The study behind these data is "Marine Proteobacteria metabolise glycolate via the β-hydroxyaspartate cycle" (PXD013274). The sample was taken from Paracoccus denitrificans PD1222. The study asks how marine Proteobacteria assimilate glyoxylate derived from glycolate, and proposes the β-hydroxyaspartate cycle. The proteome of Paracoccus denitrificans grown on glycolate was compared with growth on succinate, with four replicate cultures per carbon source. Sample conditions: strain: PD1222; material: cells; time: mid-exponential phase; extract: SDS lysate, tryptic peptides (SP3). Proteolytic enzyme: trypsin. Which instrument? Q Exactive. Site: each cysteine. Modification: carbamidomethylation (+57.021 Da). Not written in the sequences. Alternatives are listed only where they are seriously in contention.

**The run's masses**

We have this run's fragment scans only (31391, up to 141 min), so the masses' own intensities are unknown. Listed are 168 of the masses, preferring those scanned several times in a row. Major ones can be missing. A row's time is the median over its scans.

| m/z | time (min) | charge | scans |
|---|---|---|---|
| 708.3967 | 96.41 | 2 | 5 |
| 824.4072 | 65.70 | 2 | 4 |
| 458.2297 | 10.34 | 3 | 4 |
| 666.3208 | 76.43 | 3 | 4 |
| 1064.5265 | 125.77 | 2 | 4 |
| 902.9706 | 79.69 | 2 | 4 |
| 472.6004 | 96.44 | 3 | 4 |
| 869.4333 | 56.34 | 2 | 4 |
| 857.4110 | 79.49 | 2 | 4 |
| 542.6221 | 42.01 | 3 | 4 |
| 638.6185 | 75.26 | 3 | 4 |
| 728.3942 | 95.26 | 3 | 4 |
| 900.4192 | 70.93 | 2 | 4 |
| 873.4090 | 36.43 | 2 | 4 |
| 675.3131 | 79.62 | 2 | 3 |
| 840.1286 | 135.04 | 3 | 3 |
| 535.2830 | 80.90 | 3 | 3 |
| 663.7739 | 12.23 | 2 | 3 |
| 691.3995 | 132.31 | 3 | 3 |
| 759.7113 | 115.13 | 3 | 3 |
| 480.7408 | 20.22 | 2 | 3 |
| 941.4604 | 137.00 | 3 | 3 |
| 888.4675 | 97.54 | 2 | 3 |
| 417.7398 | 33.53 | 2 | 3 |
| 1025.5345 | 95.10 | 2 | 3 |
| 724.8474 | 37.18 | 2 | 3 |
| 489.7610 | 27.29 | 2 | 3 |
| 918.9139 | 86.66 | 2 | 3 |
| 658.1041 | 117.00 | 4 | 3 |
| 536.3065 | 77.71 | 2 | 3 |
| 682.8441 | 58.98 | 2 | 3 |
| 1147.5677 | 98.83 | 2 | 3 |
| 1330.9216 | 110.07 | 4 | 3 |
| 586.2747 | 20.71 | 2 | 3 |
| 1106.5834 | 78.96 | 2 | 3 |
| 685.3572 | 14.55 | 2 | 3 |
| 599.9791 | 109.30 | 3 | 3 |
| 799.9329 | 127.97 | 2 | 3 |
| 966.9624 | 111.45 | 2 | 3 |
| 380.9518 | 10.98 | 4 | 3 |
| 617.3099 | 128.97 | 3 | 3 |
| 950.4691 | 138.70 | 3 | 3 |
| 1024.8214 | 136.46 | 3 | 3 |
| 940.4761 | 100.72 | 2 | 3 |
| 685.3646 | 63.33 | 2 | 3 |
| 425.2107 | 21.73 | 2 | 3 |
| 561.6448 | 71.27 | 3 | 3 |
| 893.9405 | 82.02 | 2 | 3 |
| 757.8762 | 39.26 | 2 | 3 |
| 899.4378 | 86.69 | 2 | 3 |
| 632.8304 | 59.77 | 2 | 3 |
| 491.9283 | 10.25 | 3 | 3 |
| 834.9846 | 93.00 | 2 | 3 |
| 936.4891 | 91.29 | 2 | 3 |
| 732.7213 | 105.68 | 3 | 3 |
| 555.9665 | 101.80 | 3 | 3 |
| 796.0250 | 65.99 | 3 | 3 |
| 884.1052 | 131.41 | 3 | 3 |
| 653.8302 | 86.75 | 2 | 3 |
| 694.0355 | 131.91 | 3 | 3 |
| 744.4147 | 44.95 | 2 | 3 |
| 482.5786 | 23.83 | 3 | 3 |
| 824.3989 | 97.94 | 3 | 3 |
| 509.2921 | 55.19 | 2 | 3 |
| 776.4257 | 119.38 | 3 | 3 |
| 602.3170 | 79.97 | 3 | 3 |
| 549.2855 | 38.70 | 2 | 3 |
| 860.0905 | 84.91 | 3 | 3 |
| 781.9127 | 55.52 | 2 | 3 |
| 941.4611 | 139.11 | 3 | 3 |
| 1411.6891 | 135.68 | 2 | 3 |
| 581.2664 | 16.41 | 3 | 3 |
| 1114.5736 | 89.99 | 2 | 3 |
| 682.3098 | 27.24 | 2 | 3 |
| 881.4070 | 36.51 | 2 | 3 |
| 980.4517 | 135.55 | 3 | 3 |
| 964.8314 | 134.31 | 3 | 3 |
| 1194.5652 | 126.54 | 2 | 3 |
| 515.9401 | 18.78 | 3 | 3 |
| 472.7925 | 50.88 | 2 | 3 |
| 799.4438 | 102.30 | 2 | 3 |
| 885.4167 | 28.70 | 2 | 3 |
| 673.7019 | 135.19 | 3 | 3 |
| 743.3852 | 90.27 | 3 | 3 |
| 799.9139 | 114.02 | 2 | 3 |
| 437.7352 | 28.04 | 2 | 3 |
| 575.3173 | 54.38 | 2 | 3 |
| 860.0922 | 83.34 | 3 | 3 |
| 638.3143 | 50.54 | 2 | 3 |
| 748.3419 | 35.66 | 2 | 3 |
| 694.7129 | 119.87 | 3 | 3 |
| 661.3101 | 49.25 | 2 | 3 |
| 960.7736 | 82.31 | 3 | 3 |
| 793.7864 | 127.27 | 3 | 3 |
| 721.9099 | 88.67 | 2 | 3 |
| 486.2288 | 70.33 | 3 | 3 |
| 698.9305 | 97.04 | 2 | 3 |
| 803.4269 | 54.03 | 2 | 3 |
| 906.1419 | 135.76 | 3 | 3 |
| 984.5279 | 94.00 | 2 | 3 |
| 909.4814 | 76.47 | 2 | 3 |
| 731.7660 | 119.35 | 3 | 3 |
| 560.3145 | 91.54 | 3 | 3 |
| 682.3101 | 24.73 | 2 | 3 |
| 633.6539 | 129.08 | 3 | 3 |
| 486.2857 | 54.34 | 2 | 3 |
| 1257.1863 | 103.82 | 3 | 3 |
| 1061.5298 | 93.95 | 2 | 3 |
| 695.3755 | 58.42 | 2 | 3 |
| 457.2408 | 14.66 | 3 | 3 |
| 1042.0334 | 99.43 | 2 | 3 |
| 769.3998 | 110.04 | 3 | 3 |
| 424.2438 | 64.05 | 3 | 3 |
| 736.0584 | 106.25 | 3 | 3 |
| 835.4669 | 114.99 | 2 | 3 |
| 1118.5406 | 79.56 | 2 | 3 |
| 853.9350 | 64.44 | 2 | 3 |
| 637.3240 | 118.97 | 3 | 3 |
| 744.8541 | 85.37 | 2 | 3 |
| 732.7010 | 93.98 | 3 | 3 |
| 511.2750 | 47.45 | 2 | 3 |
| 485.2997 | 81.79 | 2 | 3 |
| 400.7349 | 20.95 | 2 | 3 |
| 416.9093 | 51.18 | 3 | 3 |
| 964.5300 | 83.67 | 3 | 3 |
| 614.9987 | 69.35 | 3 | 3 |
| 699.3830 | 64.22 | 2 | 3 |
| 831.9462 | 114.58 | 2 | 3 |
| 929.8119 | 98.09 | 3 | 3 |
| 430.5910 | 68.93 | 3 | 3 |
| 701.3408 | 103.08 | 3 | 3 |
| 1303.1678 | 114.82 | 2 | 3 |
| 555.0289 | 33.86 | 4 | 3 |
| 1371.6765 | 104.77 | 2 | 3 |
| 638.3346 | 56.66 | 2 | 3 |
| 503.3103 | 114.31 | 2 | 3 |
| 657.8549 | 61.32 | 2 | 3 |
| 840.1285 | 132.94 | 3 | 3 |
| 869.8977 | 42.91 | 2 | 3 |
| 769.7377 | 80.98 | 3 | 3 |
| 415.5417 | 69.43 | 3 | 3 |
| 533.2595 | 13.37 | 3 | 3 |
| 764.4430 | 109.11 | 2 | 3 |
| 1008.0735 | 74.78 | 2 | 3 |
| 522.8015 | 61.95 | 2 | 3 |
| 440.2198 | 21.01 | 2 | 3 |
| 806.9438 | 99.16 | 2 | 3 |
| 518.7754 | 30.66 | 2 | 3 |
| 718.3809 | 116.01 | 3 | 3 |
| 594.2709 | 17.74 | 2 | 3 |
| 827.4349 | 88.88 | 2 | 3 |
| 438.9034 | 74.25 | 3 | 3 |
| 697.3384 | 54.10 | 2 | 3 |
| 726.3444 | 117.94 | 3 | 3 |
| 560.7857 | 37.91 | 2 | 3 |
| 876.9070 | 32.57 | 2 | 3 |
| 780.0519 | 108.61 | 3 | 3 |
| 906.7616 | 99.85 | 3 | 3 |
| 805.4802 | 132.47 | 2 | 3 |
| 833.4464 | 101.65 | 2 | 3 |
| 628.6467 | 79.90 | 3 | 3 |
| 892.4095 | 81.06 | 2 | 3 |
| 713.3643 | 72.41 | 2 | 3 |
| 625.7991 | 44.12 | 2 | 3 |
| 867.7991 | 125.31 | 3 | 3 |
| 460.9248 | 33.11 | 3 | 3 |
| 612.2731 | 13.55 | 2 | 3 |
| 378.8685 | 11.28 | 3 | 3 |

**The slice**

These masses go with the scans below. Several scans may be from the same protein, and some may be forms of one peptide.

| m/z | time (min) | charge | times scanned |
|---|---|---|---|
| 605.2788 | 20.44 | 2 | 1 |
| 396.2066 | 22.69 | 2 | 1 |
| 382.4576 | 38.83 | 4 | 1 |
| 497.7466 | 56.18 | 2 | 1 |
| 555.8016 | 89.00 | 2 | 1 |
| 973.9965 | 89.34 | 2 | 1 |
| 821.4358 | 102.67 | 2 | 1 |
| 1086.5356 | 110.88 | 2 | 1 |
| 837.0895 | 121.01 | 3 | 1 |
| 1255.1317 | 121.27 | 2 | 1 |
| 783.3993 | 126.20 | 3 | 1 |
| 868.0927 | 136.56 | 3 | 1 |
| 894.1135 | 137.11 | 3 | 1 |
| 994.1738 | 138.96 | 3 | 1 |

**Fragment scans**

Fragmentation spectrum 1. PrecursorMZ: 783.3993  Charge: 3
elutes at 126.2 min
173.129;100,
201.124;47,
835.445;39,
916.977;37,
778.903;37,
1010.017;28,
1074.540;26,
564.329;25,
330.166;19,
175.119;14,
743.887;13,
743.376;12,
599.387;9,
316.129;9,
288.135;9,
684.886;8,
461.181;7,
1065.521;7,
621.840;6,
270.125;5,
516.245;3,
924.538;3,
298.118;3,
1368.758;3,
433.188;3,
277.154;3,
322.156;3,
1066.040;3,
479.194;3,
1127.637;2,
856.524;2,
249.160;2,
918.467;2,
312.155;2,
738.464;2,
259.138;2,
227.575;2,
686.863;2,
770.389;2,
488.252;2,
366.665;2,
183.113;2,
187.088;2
Candidates, best first:
1) TVEWYLANEDWWRPLLTR, very strong
From: dTDP-glucose 4,6-dehydratase (Pden_2121, A1B3W9)
Fragment annotation: 175.12 is y1; 599.39 is y5; 564.33 is y8++; 621.84 is y9++; 778.90 is y12++; 835.45 is y13++; 916.98 is y14++; 1010.02 is y15++; 1074.54 is y16++; 201.12 is b2; 330.17 is b3; 516.25 is b4; 259.14 is y2-NH3; 738.46 is y6-NH3; 924.54 is y7-NH3; 770.39 is y12-NH3++; 183.11 is b2-H2O; 312.16 is b3-H2O; 173.13 is a2; 488.25 is a4; 249.16 is int(YL-CO); 277.15 is int(YL); 288.14 is int(EW-CO); 298.12 is int(EW-H2O); 316.13 is int(EW); 461.18 is int(EWY-H2O); 479.19 is int(EWY)

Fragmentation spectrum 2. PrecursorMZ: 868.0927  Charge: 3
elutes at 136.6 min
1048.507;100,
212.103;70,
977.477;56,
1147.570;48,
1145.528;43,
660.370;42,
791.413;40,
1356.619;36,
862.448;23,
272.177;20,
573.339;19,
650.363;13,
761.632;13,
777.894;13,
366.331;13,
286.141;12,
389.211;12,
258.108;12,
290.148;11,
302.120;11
Candidates, best first:
1) WITPNTGPYDPNVVADAMSALVDR, strong
From: AB hydrolase-1 domain-containing protein (Pden_3235, A1B722)
Fragment annotation: 290.15 is y2; 389.21 is y3; 573.34 is y5; 660.37 is y6; 791.41 is y7; 862.45 is y8; 977.48 is y9; 1048.51 is y10; 1147.57 is y11; 1145.53 is b10; 1356.62 is b12; 777.89 is y15-H2O++; 272.18 is a2; 212.10 is int(PN); 258.11 is int(ADA); 286.14 is int(VAD)

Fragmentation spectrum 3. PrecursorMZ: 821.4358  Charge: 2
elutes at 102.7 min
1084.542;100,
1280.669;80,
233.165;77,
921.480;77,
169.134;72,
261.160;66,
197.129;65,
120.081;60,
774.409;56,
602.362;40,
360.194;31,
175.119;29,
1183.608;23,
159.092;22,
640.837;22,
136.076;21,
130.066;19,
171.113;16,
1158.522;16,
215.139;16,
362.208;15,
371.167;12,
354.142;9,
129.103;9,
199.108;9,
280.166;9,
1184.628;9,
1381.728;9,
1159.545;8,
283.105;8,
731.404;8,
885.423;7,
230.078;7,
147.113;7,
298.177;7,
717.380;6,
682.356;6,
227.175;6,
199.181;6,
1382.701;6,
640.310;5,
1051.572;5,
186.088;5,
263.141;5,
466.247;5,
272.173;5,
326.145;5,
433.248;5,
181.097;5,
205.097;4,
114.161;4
Candidates, best first:
1) FLTPVYFGDSLQVR, very strong
From: Phenylacetic acid degradation protein paaN (Pden_4804, A1BBH1)
Fragment annotation: 175.12 is y1; 602.36 is y5; 774.41 is y7; 921.48 is y8; 1084.54 is y9; 1183.61 is y10; 1280.67 is y11; 640.84 is y11++; 261.16 is b2; 362.21 is b3; 682.36 is y12-H2O++; 233.17 is a2; 169.13 is int(PV-CO); 171.11 is int(TP-CO); 181.10 is int(TP-H2O); 197.13 is int(PV); 199.11 is int(TP); 205.10 is int(FG); 215.14 is int(LT); 263.14 is int(VY); 280.17 is int(TPV-H2O); 298.18 is int(TPV); 360.19 is int(PVY); 120.08 is F immonium; 136.08 is Y immonium

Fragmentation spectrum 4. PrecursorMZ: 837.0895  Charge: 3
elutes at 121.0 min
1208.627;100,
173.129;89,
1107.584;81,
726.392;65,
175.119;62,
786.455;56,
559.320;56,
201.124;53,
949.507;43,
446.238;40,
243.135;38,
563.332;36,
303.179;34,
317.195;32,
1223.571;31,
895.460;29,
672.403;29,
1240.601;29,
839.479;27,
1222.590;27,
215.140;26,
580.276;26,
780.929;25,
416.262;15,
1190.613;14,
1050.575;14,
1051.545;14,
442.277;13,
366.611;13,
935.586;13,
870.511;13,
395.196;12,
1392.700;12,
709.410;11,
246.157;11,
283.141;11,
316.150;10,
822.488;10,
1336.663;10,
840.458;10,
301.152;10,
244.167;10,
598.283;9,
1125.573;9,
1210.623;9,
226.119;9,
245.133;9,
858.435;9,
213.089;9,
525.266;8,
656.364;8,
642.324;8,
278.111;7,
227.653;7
Candidates, best first:
1) SIDGPGAFIETNVTGTYNLLEAAR, very strong
From: dTDP-glucose 4,6-dehydratase (Pden_2121, A1B3W9)
Fragment annotation: 175.12 is y1; 246.16 is y2; 317.20 is y3; 446.24 is y4; 559.32 is y5; 672.40 is y6; 786.46 is y7; 949.51 is y8; 1050.58 is y9; 1107.58 is y10; 1208.63 is y11; 201.12 is b2; 316.15 is b3; 598.28 is b7; 858.44 is b9; 1190.61 is y11-H2O; 580.28 is b7-H2O; 173.13 is a2; 215.14 is int(IE-CO); 226.12 is int(PGA); 243.14 is int(IE); 278.11 is int(YN); 283.14 is int(GPGA)

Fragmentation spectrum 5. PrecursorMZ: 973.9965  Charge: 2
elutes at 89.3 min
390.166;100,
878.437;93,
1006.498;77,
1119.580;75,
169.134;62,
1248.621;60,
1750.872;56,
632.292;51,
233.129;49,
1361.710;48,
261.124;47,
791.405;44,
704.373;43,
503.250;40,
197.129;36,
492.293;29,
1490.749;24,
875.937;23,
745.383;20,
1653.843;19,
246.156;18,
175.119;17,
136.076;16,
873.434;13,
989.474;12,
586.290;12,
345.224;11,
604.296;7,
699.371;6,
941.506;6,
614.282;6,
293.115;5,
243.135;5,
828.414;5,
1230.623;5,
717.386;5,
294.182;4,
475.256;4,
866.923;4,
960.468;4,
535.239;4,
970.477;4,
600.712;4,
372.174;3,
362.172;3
Candidates, best first:
1) PVPYELELQSSPDFVAR, strong
Fragment annotation: 175.12 is y1; 246.16 is y2; 345.22 is y3; 492.29 is y4; 704.37 is y6; 791.41 is y7; 878.44 is y8; 1006.50 is y9; 1119.58 is y10; 1248.62 is y11; 1361.71 is y12; 1490.75 is y13; 1750.87 is y15; 875.94 is y15++; 197.13 is b2; 294.18 is b3; 586.29 is b5; 699.37 is b6; 828.41 is b7; 941.51 is b8; 989.47 is y9-NH3; 1230.62 is y11-H2O; 866.92 is y15-H2O++; 169.13 is a2; 233.13 is int(PY-CO); 243.14 is int(EL); 261.12 is int(PY); 293.12 is int(YE); 362.17 is int(DFV); 372.17 is int(ELE); 390.17 is int(PYE); 503.25 is int(PYEL); 535.24 is int(YELE); 632.29 is int(PYELE); 136.08 is Y immonium

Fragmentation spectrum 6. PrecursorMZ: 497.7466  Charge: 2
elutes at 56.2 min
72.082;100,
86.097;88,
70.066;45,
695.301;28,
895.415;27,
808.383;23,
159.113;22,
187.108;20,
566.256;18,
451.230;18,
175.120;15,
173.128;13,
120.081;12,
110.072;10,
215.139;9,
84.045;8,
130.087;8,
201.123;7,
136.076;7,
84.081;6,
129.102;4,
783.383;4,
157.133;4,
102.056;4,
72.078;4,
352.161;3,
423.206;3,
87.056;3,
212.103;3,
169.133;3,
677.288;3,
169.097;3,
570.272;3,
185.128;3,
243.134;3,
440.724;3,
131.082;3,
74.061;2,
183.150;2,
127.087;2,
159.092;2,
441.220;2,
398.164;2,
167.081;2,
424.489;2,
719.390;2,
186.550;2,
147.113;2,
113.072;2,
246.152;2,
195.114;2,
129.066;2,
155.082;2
Candidates, best first:
1) VSLEDFER, very strong
From: Transcriptional regulator, AsnC family (Pden_1758, A1B2W1)
Fragment annotation: 175.12 is y1; 451.23 is y3; 566.26 is y4; 695.30 is y5; 808.38 is y6; 895.42 is y7; 187.11 is b2; 677.29 is y5-H2O; 169.10 is b2-H2O; 159.11 is a2; 173.13 is int(SL-CO); 201.12 is int(SL); 215.14 is int(LE-CO); 243.13 is int(LE); 72.08 is V immonium; 84.05 is E-H2O immonium; 86.10 is L/I immonium; 102.06 is E immonium; 120.08 is F immonium

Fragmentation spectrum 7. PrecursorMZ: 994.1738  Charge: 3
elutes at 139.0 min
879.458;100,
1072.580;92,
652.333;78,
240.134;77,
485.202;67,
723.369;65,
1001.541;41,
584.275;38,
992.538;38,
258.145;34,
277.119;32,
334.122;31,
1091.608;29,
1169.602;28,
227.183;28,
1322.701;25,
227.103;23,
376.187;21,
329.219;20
Candidates, best first:
1) GSLVTSVFTDDPEVAEELVLGVAPWHGR, weak
From: Phenylacetic acid degradation protein paaN (Pden_4804, A1BBH1), if the peptide is right
Fragment annotation: 652.33 is y5; 723.37 is y6; 879.46 is y8; 992.54 is y9; 1091.61 is y10; 258.15 is b3; 240.13 is b3-H2O; 227.10 is int(PE)

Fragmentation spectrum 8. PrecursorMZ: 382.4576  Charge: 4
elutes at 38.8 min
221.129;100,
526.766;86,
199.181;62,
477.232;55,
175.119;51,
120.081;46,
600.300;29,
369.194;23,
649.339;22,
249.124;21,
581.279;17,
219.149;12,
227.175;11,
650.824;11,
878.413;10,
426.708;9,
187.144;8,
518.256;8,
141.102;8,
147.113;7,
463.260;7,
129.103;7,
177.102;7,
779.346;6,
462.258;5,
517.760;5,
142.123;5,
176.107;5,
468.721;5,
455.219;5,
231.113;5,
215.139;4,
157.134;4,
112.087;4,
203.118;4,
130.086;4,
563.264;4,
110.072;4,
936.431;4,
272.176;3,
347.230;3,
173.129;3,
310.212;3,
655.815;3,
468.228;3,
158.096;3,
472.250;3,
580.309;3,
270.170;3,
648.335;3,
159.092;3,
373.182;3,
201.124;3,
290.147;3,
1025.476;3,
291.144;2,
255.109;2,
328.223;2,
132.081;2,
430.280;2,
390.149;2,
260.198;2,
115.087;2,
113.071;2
Candidates, best first:
1) LITFVTDRPGHDR, very strong
From: dTDP-glucose 4,6-dehydratase (Pden_2121, A1B3W9)
Fragment annotation: 175.12 is y1; 290.15 is y2; 581.28 is y5; 291.14 is y5++; 369.19 is y6++; 426.71 is y7++; 477.23 is y8++; 526.77 is y9++; 600.30 is y10++; 650.82 is y11++; 227.18 is b2; 328.22 is b3; 563.26 is y5-H2O; 936.43 is y8-NH3; 468.23 is y8-H2O++; 468.72 is y8-NH3++; 517.76 is y9-H2O++; 518.26 is y9-NH3++; 310.21 is b3-H2O; 199.18 is a2; 173.13 is int(VT-CO); 187.14 is int(IT-CO); 201.12 is int(VT); 215.14 is int(IT); 221.13 is int(TF-CO); 231.11 is int(TF-H2O); 249.12 is int(TF); 373.18 is int(TDR); 472.25 is int(VTDR); 110.07 is H immonium; 112.09 is R-NH3 immonium; 120.08 is F immonium

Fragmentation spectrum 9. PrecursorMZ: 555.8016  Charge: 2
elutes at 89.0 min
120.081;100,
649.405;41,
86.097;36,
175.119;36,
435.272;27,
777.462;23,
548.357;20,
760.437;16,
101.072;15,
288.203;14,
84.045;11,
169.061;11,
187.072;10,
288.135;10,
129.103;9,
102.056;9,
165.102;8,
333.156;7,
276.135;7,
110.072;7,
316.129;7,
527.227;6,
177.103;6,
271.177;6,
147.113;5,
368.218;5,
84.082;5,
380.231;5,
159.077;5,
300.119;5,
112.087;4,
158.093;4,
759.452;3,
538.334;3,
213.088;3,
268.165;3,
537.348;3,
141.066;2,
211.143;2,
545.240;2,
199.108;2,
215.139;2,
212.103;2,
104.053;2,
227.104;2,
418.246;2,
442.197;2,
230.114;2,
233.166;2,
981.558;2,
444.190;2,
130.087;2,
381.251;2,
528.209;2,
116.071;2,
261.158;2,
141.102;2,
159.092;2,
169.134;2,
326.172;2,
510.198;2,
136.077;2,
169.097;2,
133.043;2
Candidates, best first:
1) EGFQTLFLR, very strong
From: AB hydrolase-1 domain-containing protein (Pden_3235, A1B722)
Fragment annotation: 175.12 is y1; 288.20 is y2; 435.27 is y3; 548.36 is y4; 649.41 is y5; 777.46 is y6; 981.56 is y8; 187.07 is b2; 158.09 is y1-NH3; 271.18 is y2-NH3; 418.25 is y3-NH3; 759.45 is y6-H2O; 760.44 is y6-NH3; 380.23 is y6-H2O++; 169.06 is b2-H2O; 316.13 is b3-H2O; 444.19 is b4-H2O; 545.24 is b5-H2O; 102.06 is a1; 159.08 is a2; 212.10 is int(QT-H2O); 215.14 is int(TL); 230.11 is int(QT); 233.17 is int(LF-CO); 261.16 is int(LF); 276.14 is int(FQ); 333.16 is int(GFQ); 84.05 is E-H2O immonium; 86.10 is L/I immonium; 101.07 is Q immonium; 112.09 is R-NH3 immonium; 120.08 is F immonium

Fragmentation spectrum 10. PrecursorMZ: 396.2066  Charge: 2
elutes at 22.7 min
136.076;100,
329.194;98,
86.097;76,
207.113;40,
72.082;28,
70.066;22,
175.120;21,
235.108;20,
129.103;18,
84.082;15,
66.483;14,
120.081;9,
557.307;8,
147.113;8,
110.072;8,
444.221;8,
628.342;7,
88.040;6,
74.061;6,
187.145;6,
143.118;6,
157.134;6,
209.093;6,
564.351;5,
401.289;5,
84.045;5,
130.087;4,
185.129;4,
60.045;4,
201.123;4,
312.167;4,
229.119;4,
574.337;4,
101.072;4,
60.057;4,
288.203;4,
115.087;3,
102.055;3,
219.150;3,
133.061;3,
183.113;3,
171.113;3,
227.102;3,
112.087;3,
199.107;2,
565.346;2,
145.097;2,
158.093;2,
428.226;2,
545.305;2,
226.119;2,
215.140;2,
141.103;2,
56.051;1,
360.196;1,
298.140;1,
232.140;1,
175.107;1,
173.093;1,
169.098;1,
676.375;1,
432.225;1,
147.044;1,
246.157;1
Candidates, best first:
1) YAIDPGR, very strong
From: dTDP-glucose 4,6-dehydratase (Pden_2121, A1B3W9)
Fragment annotation: 175.12 is y1; 232.14 is y2; 329.19 is y3; 444.22 is y4; 557.31 is y5; 628.34 is y6; 235.11 is b2; 158.09 is y1-NH3; 312.17 is y3-NH3; 207.11 is a2; 157.13 is int(AI-CO); 185.13 is int(AI); 201.12 is int(ID-CO); 229.12 is int(ID); 70.07 is P immonium; 86.10 is L/I immonium; 88.04 is D immonium; 112.09 is R-NH3 immonium; 136.08 is Y immonium

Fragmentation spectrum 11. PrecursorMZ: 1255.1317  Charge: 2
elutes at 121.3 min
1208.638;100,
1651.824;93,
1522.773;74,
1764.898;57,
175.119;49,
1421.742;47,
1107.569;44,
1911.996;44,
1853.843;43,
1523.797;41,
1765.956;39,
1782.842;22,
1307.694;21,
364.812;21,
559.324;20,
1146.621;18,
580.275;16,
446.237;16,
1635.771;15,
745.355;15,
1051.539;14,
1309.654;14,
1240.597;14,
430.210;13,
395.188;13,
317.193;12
The same neutral mass as scan 4, in a different charge state and at about the same time. Recurring here: that scan's y1, y3, y4, y5, y10 and y11.
Candidates, best first:
1) SIDGPGAFIETNVTGTYNLLEAAR, very strong
From: dTDP-glucose 4,6-dehydratase (Pden_2121, A1B3W9)
Fragment annotation: 175.12 is y1; 317.19 is y3; 446.24 is y4; 559.32 is y5; 1107.57 is y10; 1208.64 is y11; 1307.69 is y12; 1421.74 is y13; 1522.77 is y14; 1651.82 is y15; 1764.90 is y16; 1912.00 is y17; 745.36 is b8; 580.28 is b7-H2O

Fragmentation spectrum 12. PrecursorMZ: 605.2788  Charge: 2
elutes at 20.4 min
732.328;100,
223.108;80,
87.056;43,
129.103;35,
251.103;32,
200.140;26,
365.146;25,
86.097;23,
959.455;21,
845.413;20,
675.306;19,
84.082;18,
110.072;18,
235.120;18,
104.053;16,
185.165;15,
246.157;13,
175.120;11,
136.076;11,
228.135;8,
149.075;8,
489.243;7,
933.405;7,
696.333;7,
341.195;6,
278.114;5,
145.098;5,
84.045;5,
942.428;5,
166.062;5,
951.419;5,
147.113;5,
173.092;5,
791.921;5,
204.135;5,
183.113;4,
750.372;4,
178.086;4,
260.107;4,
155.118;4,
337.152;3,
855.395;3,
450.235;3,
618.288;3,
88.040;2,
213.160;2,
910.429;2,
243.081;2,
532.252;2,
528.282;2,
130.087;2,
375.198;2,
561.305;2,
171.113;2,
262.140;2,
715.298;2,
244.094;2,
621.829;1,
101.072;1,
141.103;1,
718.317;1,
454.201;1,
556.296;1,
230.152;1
Candidates, best first:
1) SYNIGGENEAR, very strong
From: dTDP-glucose 4,6-dehydratase (Pden_2121, A1B3W9)
Fragment annotation: 175.12 is y1; 246.16 is y2; 375.20 is y3; 489.24 is y4; 618.29 is y5; 675.31 is y6; 732.33 is y7; 845.41 is y8; 959.46 is y9; 251.10 is b2; 365.15 is b3; 715.30 is y7-NH3; 942.43 is y9-NH3; 223.11 is a2; 337.15 is a3; 171.11 is int(IG); 200.14 is int(NI-CO); 228.14 is int(NI); 244.09 is int(EN); 278.11 is int(YN); 84.05 is E-H2O immonium; 86.10 is L/I immonium; 87.06 is N immonium; 136.08 is Y immonium

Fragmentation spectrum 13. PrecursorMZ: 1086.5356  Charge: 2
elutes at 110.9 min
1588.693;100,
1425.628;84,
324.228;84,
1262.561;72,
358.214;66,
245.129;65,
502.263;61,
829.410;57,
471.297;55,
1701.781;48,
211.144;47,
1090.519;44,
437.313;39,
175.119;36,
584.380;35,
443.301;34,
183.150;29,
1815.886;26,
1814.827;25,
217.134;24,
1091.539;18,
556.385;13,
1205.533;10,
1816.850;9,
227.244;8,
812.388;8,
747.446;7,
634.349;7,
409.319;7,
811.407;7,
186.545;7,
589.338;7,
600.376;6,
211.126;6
Candidates, best first:
1) FPILIYYGDNFPTEPTER, very strong
From: AB hydrolase-1 domain-containing protein (Pden_3235, A1B722)
Fragment annotation: 175.12 is y1; 502.26 is y4; 829.41 is y7; 1090.52 is y9; 1262.56 is y11; 1425.63 is y12; 1588.69 is y13; 1701.78 is y14; 245.13 is b2; 358.21 is b3; 471.30 is b4; 584.38 is b5; 747.45 is b6; 812.39 is y7-NH3; 217.13 is a2; 443.30 is a4; 556.39 is a5; 183.15 is int(PI-CO); 211.14 is int(PI); 324.23 is int(PIL); 437.31 is int(PILI); 600.38 is int(PILIY)

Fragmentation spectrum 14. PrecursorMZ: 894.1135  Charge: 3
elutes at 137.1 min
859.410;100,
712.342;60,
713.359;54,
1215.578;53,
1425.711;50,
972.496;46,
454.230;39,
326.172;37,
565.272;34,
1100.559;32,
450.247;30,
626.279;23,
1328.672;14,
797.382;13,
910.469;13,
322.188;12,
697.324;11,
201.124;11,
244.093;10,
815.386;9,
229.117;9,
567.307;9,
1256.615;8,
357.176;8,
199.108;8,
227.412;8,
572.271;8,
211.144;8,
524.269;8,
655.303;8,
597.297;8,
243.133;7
Candidates, best first:
1) AGNSLEAATIEPTPLDQLFFDQFR, very strong
From: AB hydrolase-1 domain-containing protein (Pden_3235, A1B722)
Fragment annotation: 322.19 is y2; 450.25 is y3; 565.27 is y4; 712.34 is y5; 859.41 is y6; 972.50 is y7; 1100.56 is y8; 1215.58 is y9; 1328.67 is y10; 1425.71 is y11; 713.36 is y11++; 572.27 is b6; 815.39 is b9; 626.28 is b7-NH3; 797.38 is b9-H2O; 910.47 is b10-H2O; 199.11 is int(PT); 201.12 is int(SL); 211.14 is int(PL); 229.12 is int(LD); 243.13 is int(LE); 244.09 is int(DQ); 326.17 is int(PLD); 357.18 is int(LDQ); 454.23 is int(PLDQ); 524.27 is int(PTPLD)

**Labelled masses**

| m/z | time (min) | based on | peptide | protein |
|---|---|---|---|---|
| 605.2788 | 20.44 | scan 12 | SYNIGGENEAR | dTDP-glucose 4,6-dehydratase (A1B3W9) |
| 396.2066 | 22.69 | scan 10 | YAIDPGR | dTDP-glucose 4,6-dehydratase (A1B3W9) |
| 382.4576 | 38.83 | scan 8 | LITFVTDRPGHDR | dTDP-glucose 4,6-dehydratase (A1B3W9) |
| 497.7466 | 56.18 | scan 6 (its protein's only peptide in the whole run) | VSLEDFER | Transcriptional regulator, AsnC family (A1B2W1) (rests on one peptide) |
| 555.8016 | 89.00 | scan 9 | EGFQTLFLR | AB hydrolase-1 domain-containing protein (A1B722) |
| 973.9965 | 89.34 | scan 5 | PVPYELELQSSPDFVAR | - |
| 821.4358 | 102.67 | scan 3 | FLTPVYFGDSLQVR | Phenylacetic acid degradation protein paaN (A1BBH1) |
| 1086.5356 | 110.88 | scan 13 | FPILIYYGDNFPTEPTER | AB hydrolase-1 domain-containing protein (A1B722) |
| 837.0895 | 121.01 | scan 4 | SIDGPGAFIETNVTGTYNLLEAAR | dTDP-glucose 4,6-dehydratase (A1B3W9) |
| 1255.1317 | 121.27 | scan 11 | SIDGPGAFIETNVTGTYNLLEAAR | dTDP-glucose 4,6-dehydratase (A1B3W9) |
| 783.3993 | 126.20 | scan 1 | TVEWYLANEDWWRPLLTR | dTDP-glucose 4,6-dehydratase (A1B3W9) |
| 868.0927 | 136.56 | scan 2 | WITPNTGPYDPNVVADAMSALVDR | AB hydrolase-1 domain-containing protein (A1B722) |
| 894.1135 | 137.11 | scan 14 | AGNSLEAATIEPTPLDQLFFDQFR | AB hydrolase-1 domain-containing protein (A1B722) |
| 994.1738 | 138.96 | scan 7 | GSLVTSVFTDDPEVAEELVLGVAPWHGR (uncertain) | Phenylacetic acid degradation protein paaN (A1BBH1), if the peptide is right |

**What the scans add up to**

- Scans 1, 4, 8, 10, 11 and 12: 5 peptides of dTDP-glucose 4,6-dehydratase (Pden_2121, A1B3W9). These scans cover residues 88-111, 243-253, 278-290, 292-298 and 318-335 of its 345 residues.
- Scans 2, 9, 13 and 14: 4 peptides of AB hydrolase-1 domain-containing protein (Pden_3235, A1B722). These scans cover residues 101-109, 125-148, 174-197 and 269-286 of its 353 residues.